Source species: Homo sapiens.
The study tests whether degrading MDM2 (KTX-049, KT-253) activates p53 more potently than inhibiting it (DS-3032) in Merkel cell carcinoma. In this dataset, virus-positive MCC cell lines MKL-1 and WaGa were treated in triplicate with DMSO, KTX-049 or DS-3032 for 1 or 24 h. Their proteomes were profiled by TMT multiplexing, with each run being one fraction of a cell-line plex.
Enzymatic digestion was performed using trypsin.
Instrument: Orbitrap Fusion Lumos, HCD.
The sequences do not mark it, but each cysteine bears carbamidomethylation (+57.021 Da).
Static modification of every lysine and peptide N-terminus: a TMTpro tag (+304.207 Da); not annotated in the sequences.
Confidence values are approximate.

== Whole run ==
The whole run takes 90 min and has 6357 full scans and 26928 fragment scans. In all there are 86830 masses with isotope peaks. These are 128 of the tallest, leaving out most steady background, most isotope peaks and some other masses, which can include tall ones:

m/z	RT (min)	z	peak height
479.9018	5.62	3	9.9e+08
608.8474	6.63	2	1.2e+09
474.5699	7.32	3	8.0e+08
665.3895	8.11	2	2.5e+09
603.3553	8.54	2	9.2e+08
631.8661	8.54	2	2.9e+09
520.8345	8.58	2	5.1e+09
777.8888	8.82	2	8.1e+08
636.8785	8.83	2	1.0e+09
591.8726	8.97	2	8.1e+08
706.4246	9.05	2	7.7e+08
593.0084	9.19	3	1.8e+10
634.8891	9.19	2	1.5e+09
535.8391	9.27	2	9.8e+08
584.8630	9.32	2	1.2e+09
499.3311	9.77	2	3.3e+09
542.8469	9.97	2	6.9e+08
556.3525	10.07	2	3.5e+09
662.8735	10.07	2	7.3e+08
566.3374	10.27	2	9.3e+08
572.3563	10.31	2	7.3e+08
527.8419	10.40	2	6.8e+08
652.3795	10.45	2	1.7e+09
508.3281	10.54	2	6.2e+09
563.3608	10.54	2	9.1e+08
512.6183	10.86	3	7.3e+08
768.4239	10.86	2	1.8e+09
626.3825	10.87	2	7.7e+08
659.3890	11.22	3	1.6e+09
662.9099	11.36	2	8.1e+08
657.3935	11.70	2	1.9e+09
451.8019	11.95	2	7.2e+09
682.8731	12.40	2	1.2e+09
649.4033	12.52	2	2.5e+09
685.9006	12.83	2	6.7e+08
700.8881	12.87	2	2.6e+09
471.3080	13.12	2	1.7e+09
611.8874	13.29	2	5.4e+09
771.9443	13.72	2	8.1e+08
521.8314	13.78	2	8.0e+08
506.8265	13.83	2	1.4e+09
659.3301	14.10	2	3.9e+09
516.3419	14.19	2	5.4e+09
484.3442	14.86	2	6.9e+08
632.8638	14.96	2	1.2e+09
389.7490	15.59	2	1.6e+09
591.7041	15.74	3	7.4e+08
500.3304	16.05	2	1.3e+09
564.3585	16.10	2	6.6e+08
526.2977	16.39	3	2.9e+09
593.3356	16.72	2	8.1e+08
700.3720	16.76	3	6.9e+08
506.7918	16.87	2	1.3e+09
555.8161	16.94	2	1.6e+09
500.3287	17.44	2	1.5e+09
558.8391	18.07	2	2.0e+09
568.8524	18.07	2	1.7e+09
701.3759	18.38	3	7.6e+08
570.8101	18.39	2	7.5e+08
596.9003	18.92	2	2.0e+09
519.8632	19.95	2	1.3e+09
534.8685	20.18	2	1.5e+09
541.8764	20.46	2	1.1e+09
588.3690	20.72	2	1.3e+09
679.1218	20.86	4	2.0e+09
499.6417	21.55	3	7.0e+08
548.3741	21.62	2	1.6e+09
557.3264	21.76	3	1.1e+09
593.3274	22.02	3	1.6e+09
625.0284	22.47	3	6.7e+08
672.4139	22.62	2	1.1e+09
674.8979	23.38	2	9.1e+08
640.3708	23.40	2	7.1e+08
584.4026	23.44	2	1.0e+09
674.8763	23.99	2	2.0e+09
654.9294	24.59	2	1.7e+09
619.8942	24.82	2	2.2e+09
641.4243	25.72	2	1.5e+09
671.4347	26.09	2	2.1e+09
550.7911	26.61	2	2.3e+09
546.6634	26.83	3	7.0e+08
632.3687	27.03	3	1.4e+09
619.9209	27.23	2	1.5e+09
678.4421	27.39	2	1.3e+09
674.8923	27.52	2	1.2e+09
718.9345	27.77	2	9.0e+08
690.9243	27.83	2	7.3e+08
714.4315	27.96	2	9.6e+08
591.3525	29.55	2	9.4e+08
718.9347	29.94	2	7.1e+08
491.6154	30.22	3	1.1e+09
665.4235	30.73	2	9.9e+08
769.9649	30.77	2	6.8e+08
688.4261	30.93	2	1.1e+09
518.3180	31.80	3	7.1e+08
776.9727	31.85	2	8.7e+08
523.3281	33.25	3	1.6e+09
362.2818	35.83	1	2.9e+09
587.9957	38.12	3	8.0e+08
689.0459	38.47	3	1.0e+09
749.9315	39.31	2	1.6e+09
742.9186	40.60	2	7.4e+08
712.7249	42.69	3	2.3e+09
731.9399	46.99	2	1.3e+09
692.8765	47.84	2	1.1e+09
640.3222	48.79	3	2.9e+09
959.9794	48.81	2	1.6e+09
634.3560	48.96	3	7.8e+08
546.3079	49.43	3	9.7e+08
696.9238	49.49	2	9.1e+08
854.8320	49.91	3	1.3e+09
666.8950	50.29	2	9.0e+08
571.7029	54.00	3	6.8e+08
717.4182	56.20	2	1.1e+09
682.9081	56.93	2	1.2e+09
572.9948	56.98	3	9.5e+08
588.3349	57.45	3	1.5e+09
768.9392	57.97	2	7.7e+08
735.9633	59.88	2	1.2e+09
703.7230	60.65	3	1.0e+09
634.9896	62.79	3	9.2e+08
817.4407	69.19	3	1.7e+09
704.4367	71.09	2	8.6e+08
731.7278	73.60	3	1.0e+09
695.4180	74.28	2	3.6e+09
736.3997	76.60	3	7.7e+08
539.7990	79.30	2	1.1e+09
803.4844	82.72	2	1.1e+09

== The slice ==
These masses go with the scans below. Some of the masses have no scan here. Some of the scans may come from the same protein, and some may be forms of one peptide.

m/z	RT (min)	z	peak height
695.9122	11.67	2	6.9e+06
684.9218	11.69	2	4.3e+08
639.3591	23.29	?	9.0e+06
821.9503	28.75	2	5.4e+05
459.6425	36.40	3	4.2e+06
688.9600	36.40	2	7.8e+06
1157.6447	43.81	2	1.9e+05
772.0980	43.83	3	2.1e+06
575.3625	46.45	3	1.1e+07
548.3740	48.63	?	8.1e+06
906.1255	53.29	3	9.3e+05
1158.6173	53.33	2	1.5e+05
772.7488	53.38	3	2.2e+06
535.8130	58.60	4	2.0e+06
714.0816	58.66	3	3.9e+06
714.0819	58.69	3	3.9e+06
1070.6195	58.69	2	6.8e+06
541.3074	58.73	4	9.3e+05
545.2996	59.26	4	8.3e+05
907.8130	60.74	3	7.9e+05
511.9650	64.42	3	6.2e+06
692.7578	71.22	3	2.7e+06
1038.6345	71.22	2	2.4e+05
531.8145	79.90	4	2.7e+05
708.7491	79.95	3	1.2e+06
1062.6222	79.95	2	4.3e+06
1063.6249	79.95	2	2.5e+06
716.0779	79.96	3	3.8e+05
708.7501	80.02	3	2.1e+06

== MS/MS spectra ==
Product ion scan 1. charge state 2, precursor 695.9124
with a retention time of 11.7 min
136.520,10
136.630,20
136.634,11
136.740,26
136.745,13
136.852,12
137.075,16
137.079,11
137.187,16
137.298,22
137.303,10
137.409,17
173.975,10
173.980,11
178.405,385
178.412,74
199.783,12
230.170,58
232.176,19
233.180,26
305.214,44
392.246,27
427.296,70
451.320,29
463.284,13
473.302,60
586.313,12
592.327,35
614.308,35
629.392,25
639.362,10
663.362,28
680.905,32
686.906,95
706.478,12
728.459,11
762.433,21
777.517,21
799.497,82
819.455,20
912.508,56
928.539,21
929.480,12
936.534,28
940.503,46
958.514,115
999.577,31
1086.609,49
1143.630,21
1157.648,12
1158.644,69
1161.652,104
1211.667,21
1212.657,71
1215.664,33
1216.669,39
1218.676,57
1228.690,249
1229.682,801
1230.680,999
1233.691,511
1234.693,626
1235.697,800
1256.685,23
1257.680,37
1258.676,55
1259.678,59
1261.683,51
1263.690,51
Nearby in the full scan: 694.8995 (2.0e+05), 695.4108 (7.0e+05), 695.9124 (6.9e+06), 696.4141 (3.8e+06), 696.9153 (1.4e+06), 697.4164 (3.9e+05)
Assignment: unknown

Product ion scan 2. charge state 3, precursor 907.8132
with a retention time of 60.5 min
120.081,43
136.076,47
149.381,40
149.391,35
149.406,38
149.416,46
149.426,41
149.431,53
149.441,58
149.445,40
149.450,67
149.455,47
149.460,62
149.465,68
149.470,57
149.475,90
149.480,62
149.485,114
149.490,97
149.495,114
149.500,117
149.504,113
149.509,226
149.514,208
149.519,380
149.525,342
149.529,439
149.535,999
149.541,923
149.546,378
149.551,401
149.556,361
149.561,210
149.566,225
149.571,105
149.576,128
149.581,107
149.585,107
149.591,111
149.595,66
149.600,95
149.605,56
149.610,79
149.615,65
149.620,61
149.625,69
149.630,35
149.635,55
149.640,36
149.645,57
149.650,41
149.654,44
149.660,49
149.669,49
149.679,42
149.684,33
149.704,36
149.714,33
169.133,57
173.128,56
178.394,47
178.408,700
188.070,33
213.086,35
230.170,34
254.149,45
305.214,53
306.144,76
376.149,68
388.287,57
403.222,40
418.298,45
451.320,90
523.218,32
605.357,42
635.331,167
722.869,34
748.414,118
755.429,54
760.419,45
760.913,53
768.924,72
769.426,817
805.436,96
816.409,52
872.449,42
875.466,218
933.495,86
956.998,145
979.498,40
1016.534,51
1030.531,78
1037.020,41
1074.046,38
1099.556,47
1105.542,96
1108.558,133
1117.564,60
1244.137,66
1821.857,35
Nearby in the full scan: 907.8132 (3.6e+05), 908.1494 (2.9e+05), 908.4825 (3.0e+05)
Assignment: SENLGQGDKPDYFSSVATVV
Conf.: 99%
From: Replication protein A 70 kDa DNA-binding subunit (RPA1, P27694)
Ions assigned:
Imm-F 120.081
Imm-Y 136.076
whole tag 305.214
b3 635.331
b4 748.414
b9-H2O^2 760.419
b9-NH3^2 760.913
b9^2 769.426
b5 805.436
b11^2 875.466
b6 933.495
b12^2 956.998
b13^2 1030.531
b14^2 1074.046
b8 1105.542
b15-H2O^2 1108.558
b15^2 1117.564
b18-H2O^2 1244.137

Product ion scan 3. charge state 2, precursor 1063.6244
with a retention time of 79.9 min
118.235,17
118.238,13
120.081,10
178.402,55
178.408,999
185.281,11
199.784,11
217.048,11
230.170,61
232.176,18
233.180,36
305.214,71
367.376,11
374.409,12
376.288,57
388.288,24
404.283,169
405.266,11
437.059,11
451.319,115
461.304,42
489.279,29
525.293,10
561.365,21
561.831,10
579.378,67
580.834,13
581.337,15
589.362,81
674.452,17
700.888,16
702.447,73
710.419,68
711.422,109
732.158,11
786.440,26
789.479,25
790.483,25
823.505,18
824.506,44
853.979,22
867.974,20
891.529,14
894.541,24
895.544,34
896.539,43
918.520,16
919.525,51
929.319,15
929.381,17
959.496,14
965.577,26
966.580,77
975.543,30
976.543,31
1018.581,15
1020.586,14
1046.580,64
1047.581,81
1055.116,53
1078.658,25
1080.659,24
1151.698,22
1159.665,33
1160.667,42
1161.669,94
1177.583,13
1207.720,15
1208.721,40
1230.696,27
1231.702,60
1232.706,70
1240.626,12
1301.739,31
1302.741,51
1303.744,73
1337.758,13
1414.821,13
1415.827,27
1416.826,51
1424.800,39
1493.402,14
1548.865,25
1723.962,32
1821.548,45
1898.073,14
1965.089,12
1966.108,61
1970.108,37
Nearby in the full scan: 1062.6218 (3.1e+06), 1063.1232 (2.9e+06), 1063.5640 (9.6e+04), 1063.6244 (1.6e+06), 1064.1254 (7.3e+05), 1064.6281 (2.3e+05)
Assignment: VGQLSEGAIAAIMQK as its M+2 isotope
Conf.: 99%
From: Replication protein A 70 kDa DNA-binding subunit (RPA1, P27694)
Ions assigned:
whole tag 305.214
a1 376.288
b1 404.283
y1 451.319
b2 461.304
a3 561.365
y2 579.378
b3 589.362
a4 674.452
b4 702.447
y3 710.419
y3+i 711.422
b5 789.479
b5+i 790.483
y4 823.505
y4+i 824.506
y5 894.541
y5+i 895.544
y5+2i 896.539
b6 918.520
b6+i 919.525
y6 965.577
y6+i 966.580
b7 975.543
b7+i 976.543
a8 1018.581
b8 1046.580
b8+i 1047.581
y7 1078.658
b9 1159.665
b9+i 1160.667
b9+2i 1161.669
b10 1230.696
b10+i 1231.702
b10+2i 1232.706
b11 1301.739
b11+i 1302.741
b11+2i 1303.744
b12 1414.821
b12+i 1415.827
b12+2i 1416.826

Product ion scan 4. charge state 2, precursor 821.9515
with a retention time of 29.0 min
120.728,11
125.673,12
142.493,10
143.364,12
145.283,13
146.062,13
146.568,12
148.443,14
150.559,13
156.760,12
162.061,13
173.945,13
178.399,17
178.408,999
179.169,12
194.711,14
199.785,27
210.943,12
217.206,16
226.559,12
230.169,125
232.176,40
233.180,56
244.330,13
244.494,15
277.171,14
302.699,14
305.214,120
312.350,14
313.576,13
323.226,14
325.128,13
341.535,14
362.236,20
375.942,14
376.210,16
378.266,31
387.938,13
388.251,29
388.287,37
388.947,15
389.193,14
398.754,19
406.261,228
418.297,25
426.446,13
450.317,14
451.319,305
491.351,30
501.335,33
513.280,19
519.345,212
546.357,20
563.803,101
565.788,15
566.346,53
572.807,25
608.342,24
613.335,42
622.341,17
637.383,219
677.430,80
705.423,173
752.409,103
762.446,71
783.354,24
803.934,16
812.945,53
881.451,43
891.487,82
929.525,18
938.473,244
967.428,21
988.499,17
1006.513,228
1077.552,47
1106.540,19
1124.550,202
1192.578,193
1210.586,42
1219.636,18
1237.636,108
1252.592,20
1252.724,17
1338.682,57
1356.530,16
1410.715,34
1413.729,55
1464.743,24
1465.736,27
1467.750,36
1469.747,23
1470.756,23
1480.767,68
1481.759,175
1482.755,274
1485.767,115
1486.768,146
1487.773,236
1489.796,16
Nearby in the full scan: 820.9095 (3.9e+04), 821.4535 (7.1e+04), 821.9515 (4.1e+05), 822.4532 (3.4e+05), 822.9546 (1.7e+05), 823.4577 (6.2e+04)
Assignment: TLWGEDADK
Conf.: 99%
From: Replication protein A 70 kDa DNA-binding subunit (RPA1, P27694)
Ions assigned:
whole tag 305.214
a1 378.266
b1 406.261
y1 451.319
a2 491.351
b2-H2O 501.335
b2 519.345
y2 566.346
y3 637.383
a3 677.430
b3 705.423
y4 752.409
b4 762.446
prec-H2O^2 812.945
y5 881.451
b5 891.487
y6 938.473
b6-H2O 988.499
b6 1006.513
b7 1077.552
y7-H2O 1106.540
y7 1124.550
b8 1192.578
y8-H2O 1219.636
y8 1237.636

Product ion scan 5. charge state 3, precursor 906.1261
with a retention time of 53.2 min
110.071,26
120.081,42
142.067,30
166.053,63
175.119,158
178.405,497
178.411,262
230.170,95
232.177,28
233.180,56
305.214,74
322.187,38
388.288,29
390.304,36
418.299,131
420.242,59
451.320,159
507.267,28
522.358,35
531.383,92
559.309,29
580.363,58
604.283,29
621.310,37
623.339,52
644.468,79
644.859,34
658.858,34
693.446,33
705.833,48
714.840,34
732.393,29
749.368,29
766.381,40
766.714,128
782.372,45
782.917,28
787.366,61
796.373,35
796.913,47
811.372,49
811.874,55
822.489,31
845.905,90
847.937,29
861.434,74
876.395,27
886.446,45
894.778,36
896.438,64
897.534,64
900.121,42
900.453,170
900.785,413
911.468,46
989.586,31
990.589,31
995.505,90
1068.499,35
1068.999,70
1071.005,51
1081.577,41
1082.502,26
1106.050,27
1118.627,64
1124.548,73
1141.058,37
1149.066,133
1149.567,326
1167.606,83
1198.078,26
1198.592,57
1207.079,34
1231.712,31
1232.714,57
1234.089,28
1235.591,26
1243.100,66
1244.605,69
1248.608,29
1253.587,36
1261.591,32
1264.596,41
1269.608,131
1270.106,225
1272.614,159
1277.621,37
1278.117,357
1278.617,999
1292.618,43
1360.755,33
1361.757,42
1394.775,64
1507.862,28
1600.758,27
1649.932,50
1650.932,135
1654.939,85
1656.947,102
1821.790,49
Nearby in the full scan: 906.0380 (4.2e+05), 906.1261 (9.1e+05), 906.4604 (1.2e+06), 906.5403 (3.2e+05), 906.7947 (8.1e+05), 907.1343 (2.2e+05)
Assignment: DKNEQAFEEVFQNANFR with a sodium ion in place of a proton (+21.982 Da); the site is not settled
Conf.: 90%
From: Replication protein A 70 kDa DNA-binding subunit (RPA1, P27694)
Ions assigned:
Imm-F 120.081
y1 175.119
whole tag 305.214
y2 322.187
b1 420.242
y4 507.267
b4^2 559.309
y5-NH3 604.283
y5 621.310
b5^2 623.339
b6^2 658.858
b7^2 732.393
y6 749.368
y16^3 766.381
b8^2 796.913
b9^2 861.434
y7 896.438
prec-H2O^3 900.121
prec-NH3^3 900.453
prec-NH3^3+i 900.785
y8 995.505
y9 1124.548
y16^2 1149.066
y16^2+i 1149.567
y10-H2O 1235.591
y10 1253.587

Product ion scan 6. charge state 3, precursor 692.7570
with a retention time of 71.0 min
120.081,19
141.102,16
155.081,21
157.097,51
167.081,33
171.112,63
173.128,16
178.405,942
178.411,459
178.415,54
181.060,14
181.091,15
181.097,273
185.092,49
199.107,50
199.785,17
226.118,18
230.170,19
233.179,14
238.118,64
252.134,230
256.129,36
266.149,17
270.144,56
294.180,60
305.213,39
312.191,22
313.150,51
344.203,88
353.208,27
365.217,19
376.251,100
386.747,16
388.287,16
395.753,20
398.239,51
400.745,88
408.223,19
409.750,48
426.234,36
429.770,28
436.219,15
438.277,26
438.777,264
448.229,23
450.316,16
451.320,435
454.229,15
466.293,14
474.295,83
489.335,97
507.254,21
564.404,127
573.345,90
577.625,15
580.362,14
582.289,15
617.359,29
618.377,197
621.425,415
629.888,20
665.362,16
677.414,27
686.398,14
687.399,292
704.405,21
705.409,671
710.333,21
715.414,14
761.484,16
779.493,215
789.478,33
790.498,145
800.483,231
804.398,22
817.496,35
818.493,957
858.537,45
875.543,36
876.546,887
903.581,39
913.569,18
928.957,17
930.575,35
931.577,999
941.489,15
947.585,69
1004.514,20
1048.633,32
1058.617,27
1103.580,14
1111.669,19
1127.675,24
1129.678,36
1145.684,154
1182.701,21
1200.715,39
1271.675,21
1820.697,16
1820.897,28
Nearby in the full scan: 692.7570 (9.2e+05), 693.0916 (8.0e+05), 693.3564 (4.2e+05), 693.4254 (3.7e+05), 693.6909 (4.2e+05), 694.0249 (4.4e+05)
Assignment: ALESILPTAPSAGLK
Conf.: 99%
From: LON peptidase N-terminal domain and RING finger protein 2 (LONRF2, Q1L5Z9)
Ions assigned:
internal PS-CO 157.097
internal PS-H2O 167.081
internal GL 171.112
internal PT-H2O 181.097
internal PS 185.092
internal PT 199.107
internal APS-H2O 238.118
internal PTA-H2O 252.134
internal APS 256.129
internal PTA 270.144
internal LPT-H2O 294.180
whole tag 305.213
internal LPT 312.191
internal PSAG 313.150
b1 376.251
internal PSAGL 426.234
y6-H2O^2 429.770
y6^2 438.777
y1 451.320
internal PTAPS 454.229
y7^2 474.295
b2 489.335
y2 564.404
y9^2 573.345
b3 618.377
y3 621.425
y10^2 629.888
a4 677.414
b4-H2O 687.399
b4 705.409
y5-H2O 761.484
y5 779.493
a5 790.498
b5-H2O 800.483
b5 818.493
y6-H2O 858.537
y6 876.546
a6 903.581
b6-H2O 913.569
b6 931.577
y7 947.585
y8 1048.633
b8-H2O 1111.669
y9-H2O 1127.675
b8 1129.678
y9 1145.684
b9-H2O 1182.701
b9 1200.715

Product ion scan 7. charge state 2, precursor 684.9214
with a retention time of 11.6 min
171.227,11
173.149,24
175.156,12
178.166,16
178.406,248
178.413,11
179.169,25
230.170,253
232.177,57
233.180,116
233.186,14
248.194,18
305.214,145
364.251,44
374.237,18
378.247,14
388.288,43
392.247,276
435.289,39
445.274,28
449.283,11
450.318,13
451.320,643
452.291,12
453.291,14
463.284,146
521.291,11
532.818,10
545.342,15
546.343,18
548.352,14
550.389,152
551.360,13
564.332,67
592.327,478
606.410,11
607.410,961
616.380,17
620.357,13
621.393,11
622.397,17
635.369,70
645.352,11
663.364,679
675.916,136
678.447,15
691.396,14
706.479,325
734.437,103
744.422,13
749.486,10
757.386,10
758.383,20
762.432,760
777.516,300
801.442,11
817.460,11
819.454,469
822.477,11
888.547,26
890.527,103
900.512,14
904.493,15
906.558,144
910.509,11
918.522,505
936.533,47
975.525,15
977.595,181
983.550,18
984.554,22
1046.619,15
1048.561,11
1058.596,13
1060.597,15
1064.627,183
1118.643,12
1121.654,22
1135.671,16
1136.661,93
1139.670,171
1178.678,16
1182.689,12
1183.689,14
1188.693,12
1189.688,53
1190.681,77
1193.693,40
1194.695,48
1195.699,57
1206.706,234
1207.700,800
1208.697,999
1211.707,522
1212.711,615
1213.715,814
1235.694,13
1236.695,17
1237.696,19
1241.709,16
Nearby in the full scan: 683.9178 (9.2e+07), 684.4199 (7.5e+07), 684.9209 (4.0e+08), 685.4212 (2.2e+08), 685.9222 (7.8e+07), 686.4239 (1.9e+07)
Assignment: SAEAVGVK
Conf.: 99%
From: Replication protein A 70 kDa DNA-binding subunit (RPA1, P27694)
Ions assigned:
whole tag 305.214
a1 364.251
b1 392.247
a2 435.289
b2-H2O 445.274
y1 451.320
b2 463.284
y2 550.389
a3 564.332
b3 592.327
y3 607.410
a4 635.369
b4-H2O 645.352
b4 663.364
prec-H2O^2 675.916
y4 706.479
a5 734.437
b5-H2O 744.422
b5 762.432
y5 777.516
b6-H2O 801.442
b6 819.454
y6-H2O 888.547
a7 890.527
b7-H2O 900.512
y6 906.558
b7 918.522
y7 977.595

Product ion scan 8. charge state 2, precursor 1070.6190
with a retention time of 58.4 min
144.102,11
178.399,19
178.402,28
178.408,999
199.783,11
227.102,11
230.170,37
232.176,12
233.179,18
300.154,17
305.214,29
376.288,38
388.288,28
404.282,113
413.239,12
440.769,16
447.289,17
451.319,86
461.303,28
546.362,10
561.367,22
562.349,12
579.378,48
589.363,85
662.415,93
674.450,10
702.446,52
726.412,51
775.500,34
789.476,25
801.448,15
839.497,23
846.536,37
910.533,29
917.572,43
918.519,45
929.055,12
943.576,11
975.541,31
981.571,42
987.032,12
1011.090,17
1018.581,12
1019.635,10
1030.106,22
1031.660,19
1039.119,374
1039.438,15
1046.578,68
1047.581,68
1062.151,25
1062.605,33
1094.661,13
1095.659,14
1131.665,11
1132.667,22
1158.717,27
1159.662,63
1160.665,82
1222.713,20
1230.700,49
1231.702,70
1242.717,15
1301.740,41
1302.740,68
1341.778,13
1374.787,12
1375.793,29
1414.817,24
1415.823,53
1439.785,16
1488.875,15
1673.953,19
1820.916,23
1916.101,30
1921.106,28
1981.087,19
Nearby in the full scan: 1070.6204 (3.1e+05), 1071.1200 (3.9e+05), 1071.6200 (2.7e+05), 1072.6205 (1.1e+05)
Assignment: VGQLSEGAIAAIM(ox)QK
Conf.: 99%
From: Replication protein A 70 kDa DNA-binding subunit (RPA1, P27694)
Ions assigned:
whole tag 305.214
a1 376.288
b1 404.282
y1 451.319
b2 461.303
a3 561.367
y2-NH3 562.349
y2 579.378
b3 589.363
y3-CH4SO 662.415
a4 674.450
b4 702.446
y3 726.412
y4-CH4SO 775.500
b5 789.476
y4 839.497
y5-CH4SO 846.536
y5 910.533
y6-CH4SO 917.572
b6 918.519
b7 975.541
y6 981.571
a8 1018.581
b8 1046.578
b8+i 1047.581
y7 1094.661
y7+i 1095.659
a9 1131.665
y9-CH4SO 1158.717
b9 1159.662
b9+i 1160.665
y9 1222.713
b10 1230.700
b10+i 1231.702
b11 1301.740
y11-CH4SO 1374.787
b12 1414.817

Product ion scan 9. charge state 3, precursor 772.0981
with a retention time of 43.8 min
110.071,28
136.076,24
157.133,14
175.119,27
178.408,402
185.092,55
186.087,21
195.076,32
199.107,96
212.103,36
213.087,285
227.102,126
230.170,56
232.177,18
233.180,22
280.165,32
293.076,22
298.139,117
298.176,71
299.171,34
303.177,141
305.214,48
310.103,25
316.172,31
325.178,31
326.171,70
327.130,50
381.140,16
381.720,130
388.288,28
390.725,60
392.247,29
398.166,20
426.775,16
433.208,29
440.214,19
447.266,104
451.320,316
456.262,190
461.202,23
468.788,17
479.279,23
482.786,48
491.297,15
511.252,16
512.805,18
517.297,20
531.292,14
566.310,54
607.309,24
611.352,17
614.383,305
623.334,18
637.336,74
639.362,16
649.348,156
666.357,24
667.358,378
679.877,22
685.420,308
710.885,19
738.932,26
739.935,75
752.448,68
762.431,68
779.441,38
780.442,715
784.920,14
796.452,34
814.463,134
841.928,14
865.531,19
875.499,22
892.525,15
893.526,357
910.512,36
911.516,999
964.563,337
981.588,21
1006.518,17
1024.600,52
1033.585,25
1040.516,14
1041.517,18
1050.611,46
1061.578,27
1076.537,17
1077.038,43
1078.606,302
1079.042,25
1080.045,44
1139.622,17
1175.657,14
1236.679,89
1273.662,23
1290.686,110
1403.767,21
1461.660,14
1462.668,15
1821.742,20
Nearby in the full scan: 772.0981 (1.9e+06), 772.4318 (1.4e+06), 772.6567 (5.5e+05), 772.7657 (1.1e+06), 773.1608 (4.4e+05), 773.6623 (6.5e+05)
Assignment: SSSTIIANPDIPEAYK
Conf.: 99%
From: Replication protein A 70 kDa DNA-binding subunit (RPA1, P27694)
Ions assigned:
Imm-Y 136.076
internal PD-CO 185.092
internal AN 186.087
internal PE-CO 199.107
internal NP 212.103
internal PD 213.087
internal PE 227.102
internal PEA 298.139
internal IAN 299.171
whole tag 305.214
internal PDI 326.171
internal NPD 327.130
b1 392.247
internal ANPD 398.166
internal NPDI 440.214
y1 451.320
y5^2 456.262
internal PEAY 461.202
b2 479.279
y6^2 512.805
b3 566.310
y2 614.383
a4 639.362
b4-H2O 649.348
b4 667.358
y3 685.420
a5 752.448
b5-H2O 762.431
b5 780.442
y4-H2O 796.452
y4 814.463
a6 865.531
b6 893.526
y5 911.516
b7 964.563
y6 1024.600
a8 1050.611
b8-NH3 1061.578
b8 1078.606
y7 1139.622
b9 1175.657
y8 1236.679
b10-NH3 1273.662
b10 1290.686
b11 1403.767

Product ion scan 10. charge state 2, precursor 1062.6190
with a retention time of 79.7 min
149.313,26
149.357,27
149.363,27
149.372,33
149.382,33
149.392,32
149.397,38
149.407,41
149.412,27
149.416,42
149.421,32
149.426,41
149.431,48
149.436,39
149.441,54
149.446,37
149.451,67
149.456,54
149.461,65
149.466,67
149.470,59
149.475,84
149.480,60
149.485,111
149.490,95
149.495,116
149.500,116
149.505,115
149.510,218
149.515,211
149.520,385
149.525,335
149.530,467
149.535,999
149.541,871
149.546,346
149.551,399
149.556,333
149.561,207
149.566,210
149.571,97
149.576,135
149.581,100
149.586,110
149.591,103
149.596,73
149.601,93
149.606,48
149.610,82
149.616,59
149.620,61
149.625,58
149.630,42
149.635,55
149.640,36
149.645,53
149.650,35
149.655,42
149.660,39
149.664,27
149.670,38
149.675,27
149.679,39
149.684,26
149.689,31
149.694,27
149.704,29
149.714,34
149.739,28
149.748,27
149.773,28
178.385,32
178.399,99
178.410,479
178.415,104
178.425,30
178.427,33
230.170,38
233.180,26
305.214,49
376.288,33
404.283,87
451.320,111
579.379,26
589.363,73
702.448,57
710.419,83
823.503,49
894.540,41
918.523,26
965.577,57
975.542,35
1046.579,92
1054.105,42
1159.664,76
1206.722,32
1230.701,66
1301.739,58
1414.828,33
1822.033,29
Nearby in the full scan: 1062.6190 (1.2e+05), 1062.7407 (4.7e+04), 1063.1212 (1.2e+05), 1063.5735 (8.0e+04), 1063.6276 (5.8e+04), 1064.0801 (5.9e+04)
Against scan 8, the neutral mass is about 16.00 Da lighter. Recurring here: that scan's b7, b8, b9, b10, b11, b12, y1 and y2. Moved by the same mass: scan 8's y3 to 710.419, y4 to 823.503, y5 to 894.540, y6 to 965.577, y9 to 1206.722.
Assignment: VGQLSEGAIAAIMQK
Conf.: 90%
From: Replication protein A 70 kDa DNA-binding subunit (RPA1, P27694)
Ions assigned:
whole tag 305.214
a1 376.288
b1 404.283
y1 451.320
y2 579.379
b3 589.363
b4 702.448
y3 710.419
y4 823.503
y5 894.540
b6 918.523
y6 965.577
b7 975.542
b8 1046.579
prec-NH3^2 1054.105
b9 1159.664
y9 1206.722
b10 1230.701
b11 1301.739
b12 1414.828

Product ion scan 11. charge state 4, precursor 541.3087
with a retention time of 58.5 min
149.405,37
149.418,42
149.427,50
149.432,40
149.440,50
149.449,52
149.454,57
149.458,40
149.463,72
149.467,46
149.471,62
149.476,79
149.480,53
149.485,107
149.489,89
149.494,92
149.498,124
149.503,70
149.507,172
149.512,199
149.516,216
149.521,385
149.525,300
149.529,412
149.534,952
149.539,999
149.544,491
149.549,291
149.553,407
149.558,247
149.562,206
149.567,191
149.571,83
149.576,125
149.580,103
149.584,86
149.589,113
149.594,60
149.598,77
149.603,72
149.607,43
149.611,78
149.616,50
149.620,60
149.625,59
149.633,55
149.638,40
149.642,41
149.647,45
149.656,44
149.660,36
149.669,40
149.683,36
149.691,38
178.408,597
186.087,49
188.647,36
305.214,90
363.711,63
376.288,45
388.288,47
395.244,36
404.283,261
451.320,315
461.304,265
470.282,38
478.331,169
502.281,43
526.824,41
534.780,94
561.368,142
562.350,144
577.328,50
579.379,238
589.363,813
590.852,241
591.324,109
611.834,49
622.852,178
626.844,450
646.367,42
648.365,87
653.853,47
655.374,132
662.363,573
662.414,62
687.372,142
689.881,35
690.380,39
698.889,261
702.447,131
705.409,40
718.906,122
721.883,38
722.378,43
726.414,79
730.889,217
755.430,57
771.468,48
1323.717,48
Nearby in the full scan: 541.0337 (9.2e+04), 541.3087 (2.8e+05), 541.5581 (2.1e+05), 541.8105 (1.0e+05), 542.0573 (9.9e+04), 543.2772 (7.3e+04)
Assignment: unassigned

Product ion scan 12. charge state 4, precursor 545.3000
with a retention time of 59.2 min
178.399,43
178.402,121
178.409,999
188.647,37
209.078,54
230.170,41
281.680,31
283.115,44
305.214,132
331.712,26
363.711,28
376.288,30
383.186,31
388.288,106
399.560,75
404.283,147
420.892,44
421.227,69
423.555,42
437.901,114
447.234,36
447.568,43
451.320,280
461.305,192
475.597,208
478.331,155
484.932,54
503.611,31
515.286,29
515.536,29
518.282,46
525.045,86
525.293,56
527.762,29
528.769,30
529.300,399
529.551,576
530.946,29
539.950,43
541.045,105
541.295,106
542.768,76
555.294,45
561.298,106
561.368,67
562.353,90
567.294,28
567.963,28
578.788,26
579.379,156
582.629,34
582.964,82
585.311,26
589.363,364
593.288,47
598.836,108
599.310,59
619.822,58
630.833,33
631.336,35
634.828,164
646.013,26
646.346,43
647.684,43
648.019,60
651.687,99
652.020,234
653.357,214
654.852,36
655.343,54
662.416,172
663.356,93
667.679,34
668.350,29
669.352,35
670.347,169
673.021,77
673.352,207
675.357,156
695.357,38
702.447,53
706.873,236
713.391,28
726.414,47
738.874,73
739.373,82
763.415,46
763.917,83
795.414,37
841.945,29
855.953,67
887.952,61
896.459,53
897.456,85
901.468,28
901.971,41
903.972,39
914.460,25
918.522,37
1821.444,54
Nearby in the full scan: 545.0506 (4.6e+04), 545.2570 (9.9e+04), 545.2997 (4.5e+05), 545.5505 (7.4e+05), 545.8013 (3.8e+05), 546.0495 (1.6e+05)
Assignment: not identified

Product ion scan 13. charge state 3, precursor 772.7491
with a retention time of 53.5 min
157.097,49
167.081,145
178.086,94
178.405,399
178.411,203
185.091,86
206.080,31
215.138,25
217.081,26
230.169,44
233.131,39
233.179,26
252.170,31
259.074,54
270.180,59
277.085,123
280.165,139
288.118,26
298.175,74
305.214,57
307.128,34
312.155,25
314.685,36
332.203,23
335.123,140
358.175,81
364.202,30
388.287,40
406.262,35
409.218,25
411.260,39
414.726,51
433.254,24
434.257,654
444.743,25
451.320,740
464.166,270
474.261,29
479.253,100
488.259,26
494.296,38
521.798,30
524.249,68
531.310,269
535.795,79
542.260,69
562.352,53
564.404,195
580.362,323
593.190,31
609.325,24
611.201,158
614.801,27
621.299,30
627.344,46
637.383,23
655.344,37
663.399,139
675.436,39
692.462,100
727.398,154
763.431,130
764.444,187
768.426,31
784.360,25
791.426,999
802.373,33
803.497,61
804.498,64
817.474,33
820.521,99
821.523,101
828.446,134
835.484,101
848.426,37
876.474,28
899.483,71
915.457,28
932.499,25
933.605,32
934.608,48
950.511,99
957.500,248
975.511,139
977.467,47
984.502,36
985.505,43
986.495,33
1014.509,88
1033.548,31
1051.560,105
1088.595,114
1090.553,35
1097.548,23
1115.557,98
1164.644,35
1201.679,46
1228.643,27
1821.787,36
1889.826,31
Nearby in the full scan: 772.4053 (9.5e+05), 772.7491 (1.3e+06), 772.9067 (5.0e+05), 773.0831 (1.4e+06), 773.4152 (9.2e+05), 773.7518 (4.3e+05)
Assignment: EPPYPSILTDATM(ox)EK
Conf.: 99%
From: Pleckstrin homology domain-containing family M member 2 (PLEKHM2, Q8IWE5)
Ions assigned:
internal PS-CO 157.097
internal PS-H2O 167.081
internal PS 185.091
internal LT 215.138
internal TD 217.081
internal M(ox)E-H2O 259.074
internal M(ox)E 277.085
internal PSI-H2O 280.165
internal TDA 288.118
internal PSI 298.175
whole tag 305.214
y3-CH4SO^2 332.203
internal PPY 358.175
y3^2 364.202
a1 406.262
internal PSIL 411.260
y4^2 414.726
b1 434.257
y1 451.320
b2 531.310
internal PPYPS 542.260
y2-H2O 562.352
y2 580.362
internal PPYPSI 655.344
y3-CH4SO 663.399
y3 727.398
a4 763.431
y4-CH4SO 764.444
b4 791.426
y4 828.446
y5-CH4SO 835.484
y5 899.483
y6-CH4SO 950.511
b6-H2O 957.500
b6 975.511
y6 1014.509
y7-CH4SO 1051.560
b7 1088.595
y7-H2O 1097.548
y7 1115.557
y8-CH4SO 1164.644
b8 1201.679
y8 1228.643

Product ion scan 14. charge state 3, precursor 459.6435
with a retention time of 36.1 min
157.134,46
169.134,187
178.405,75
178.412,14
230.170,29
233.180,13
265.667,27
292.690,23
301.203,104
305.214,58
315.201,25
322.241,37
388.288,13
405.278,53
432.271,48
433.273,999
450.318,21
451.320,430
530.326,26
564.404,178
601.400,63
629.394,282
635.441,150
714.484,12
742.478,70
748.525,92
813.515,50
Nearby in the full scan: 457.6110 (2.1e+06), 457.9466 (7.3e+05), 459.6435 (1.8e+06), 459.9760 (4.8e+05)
Assignment: QPVLAIK
Conf.: 99%
From: Replication protein A 70 kDa DNA-binding subunit (RPA1, P27694)
Ions assigned:
whole tag 305.214
a1 405.278
b1 433.273
y1 451.320
b2 530.326
y2 564.404
a3 601.400
b3 629.394
y3 635.441
a4 714.484
b4 742.478
y4 748.525
b5 813.515

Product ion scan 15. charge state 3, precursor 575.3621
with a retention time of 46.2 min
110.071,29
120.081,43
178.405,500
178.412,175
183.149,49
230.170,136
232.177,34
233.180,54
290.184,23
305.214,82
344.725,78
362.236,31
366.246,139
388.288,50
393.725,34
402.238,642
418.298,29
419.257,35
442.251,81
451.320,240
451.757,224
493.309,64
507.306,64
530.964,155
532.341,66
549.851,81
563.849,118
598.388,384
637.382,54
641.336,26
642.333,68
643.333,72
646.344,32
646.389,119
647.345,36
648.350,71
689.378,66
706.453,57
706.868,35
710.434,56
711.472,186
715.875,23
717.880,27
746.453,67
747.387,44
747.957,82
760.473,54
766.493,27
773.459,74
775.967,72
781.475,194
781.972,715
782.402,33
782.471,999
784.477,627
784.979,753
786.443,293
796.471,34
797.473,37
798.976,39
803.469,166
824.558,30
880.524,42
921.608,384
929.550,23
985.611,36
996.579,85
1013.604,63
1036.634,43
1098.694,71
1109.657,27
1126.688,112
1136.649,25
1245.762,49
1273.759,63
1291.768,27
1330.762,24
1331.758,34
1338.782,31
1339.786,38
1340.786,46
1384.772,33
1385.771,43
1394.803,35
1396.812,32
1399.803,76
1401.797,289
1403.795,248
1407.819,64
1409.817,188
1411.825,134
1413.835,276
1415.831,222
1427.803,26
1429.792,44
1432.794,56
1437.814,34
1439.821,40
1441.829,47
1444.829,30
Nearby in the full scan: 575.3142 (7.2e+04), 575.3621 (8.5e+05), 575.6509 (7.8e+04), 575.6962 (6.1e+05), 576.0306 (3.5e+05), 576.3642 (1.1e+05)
Assignment: GGLRDPLIFK
Conf.: 99%
From: Lysine-specific demethylase 2A (KDM2A, Q9Y2K7)
Ions assigned:
Imm-F 120.081
whole tag 305.214
b4^2 344.725
b1 362.236
b5-NH3^2 393.725
b5^2 402.238
b2 419.257
b6-NH3^2 442.251
y1 451.320
b7^2 507.306
b3 532.341
b8^2 563.849
y2 598.388
b9^2 637.382
y3 711.472
b5-NH3 786.443
b5 803.469
y4 824.558
y5 921.608
a7 985.611
b7-NH3 996.579
b7 1013.604
y6 1036.634
a8 1098.694
b8-NH3 1109.657
b8 1126.688
a9 1245.762
b9 1273.759

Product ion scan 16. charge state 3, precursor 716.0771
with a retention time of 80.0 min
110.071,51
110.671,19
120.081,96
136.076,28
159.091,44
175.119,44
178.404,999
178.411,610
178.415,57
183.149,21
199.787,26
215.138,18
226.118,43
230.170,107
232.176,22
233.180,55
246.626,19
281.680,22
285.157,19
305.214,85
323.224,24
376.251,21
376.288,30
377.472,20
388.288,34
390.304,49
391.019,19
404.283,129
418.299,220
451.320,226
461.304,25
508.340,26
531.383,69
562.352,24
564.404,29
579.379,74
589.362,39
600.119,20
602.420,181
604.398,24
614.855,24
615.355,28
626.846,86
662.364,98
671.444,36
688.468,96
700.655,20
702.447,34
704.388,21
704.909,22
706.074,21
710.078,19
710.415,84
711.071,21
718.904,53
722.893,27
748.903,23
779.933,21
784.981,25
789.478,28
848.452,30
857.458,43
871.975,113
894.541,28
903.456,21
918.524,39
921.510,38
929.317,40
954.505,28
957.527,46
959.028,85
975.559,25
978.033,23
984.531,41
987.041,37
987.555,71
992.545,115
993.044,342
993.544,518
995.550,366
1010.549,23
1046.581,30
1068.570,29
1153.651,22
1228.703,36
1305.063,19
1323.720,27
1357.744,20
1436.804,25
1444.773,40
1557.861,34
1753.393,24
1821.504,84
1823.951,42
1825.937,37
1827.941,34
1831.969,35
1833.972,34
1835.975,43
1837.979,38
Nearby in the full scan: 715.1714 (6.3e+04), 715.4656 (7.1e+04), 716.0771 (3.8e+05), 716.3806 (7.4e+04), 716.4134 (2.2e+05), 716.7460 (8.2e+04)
Assignment: unassigned

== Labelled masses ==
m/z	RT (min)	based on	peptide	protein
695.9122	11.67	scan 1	unassigned	-
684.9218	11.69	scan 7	SAEAVGVK	RPA1
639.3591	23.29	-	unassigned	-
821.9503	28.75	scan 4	TLWGEDADK	RPA1
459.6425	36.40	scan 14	QPVLAIK	RPA1
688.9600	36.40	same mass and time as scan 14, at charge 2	QPVLAIK	RPA1
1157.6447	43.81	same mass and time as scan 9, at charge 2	SSSTIIANPDIPEAYK	RPA1
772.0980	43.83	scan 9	SSSTIIANPDIPEAYK	RPA1
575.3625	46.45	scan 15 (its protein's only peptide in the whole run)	GGLRDPLIFK	KDM2A (rests on one peptide)
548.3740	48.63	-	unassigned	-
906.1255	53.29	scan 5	DKNEQAFEEVFQNANFR + a sodium ion in place of a proton (+21.982 Da) (site open)	RPA1
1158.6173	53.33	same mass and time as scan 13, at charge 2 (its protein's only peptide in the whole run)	EPPYPSILTDATM(ox)EK	PLEKHM2 (rests on one peptide)
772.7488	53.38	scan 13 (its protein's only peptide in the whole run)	EPPYPSILTDATM(ox)EK	PLEKHM2 (rests on one peptide)
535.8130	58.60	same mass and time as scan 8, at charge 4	VGQLSEGAIAAIM(ox)QK	RPA1
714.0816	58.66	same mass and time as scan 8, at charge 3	VGQLSEGAIAAIM(ox)QK	RPA1
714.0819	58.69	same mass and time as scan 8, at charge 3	VGQLSEGAIAAIM(ox)QK	RPA1
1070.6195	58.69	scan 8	VGQLSEGAIAAIM(ox)QK	RPA1
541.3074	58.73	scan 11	unassigned	-
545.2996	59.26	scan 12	unassigned	-
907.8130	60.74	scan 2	SENLGQGDKPDYFSSVATVV	RPA1
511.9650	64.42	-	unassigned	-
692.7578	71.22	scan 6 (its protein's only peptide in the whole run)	ALESILPTAPSAGLK	LONRF2 (rests on one peptide)
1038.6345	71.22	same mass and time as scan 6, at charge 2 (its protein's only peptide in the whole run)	ALESILPTAPSAGLK	LONRF2 (rests on one peptide)
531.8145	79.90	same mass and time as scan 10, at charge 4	VGQLSEGAIAAIMQK	RPA1
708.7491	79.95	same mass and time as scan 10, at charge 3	VGQLSEGAIAAIMQK	RPA1
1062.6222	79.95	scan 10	VGQLSEGAIAAIMQK	RPA1
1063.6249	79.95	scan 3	VGQLSEGAIAAIMQK as its M+2 isotope	RPA1
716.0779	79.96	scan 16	unassigned	-
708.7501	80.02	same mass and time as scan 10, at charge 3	VGQLSEGAIAAIMQK	RPA1

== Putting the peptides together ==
- Scans 2, 3, 4, 5, 7, 8, 9, 10 and 14: 7 peptides of Replication protein A 70 kDa DNA-binding subunit (RPA1, P27694). These scans cover residues 2-16, 104-111, 359-367, 373-379, 395-410, 450-469 and 552-568 of its 616 residues.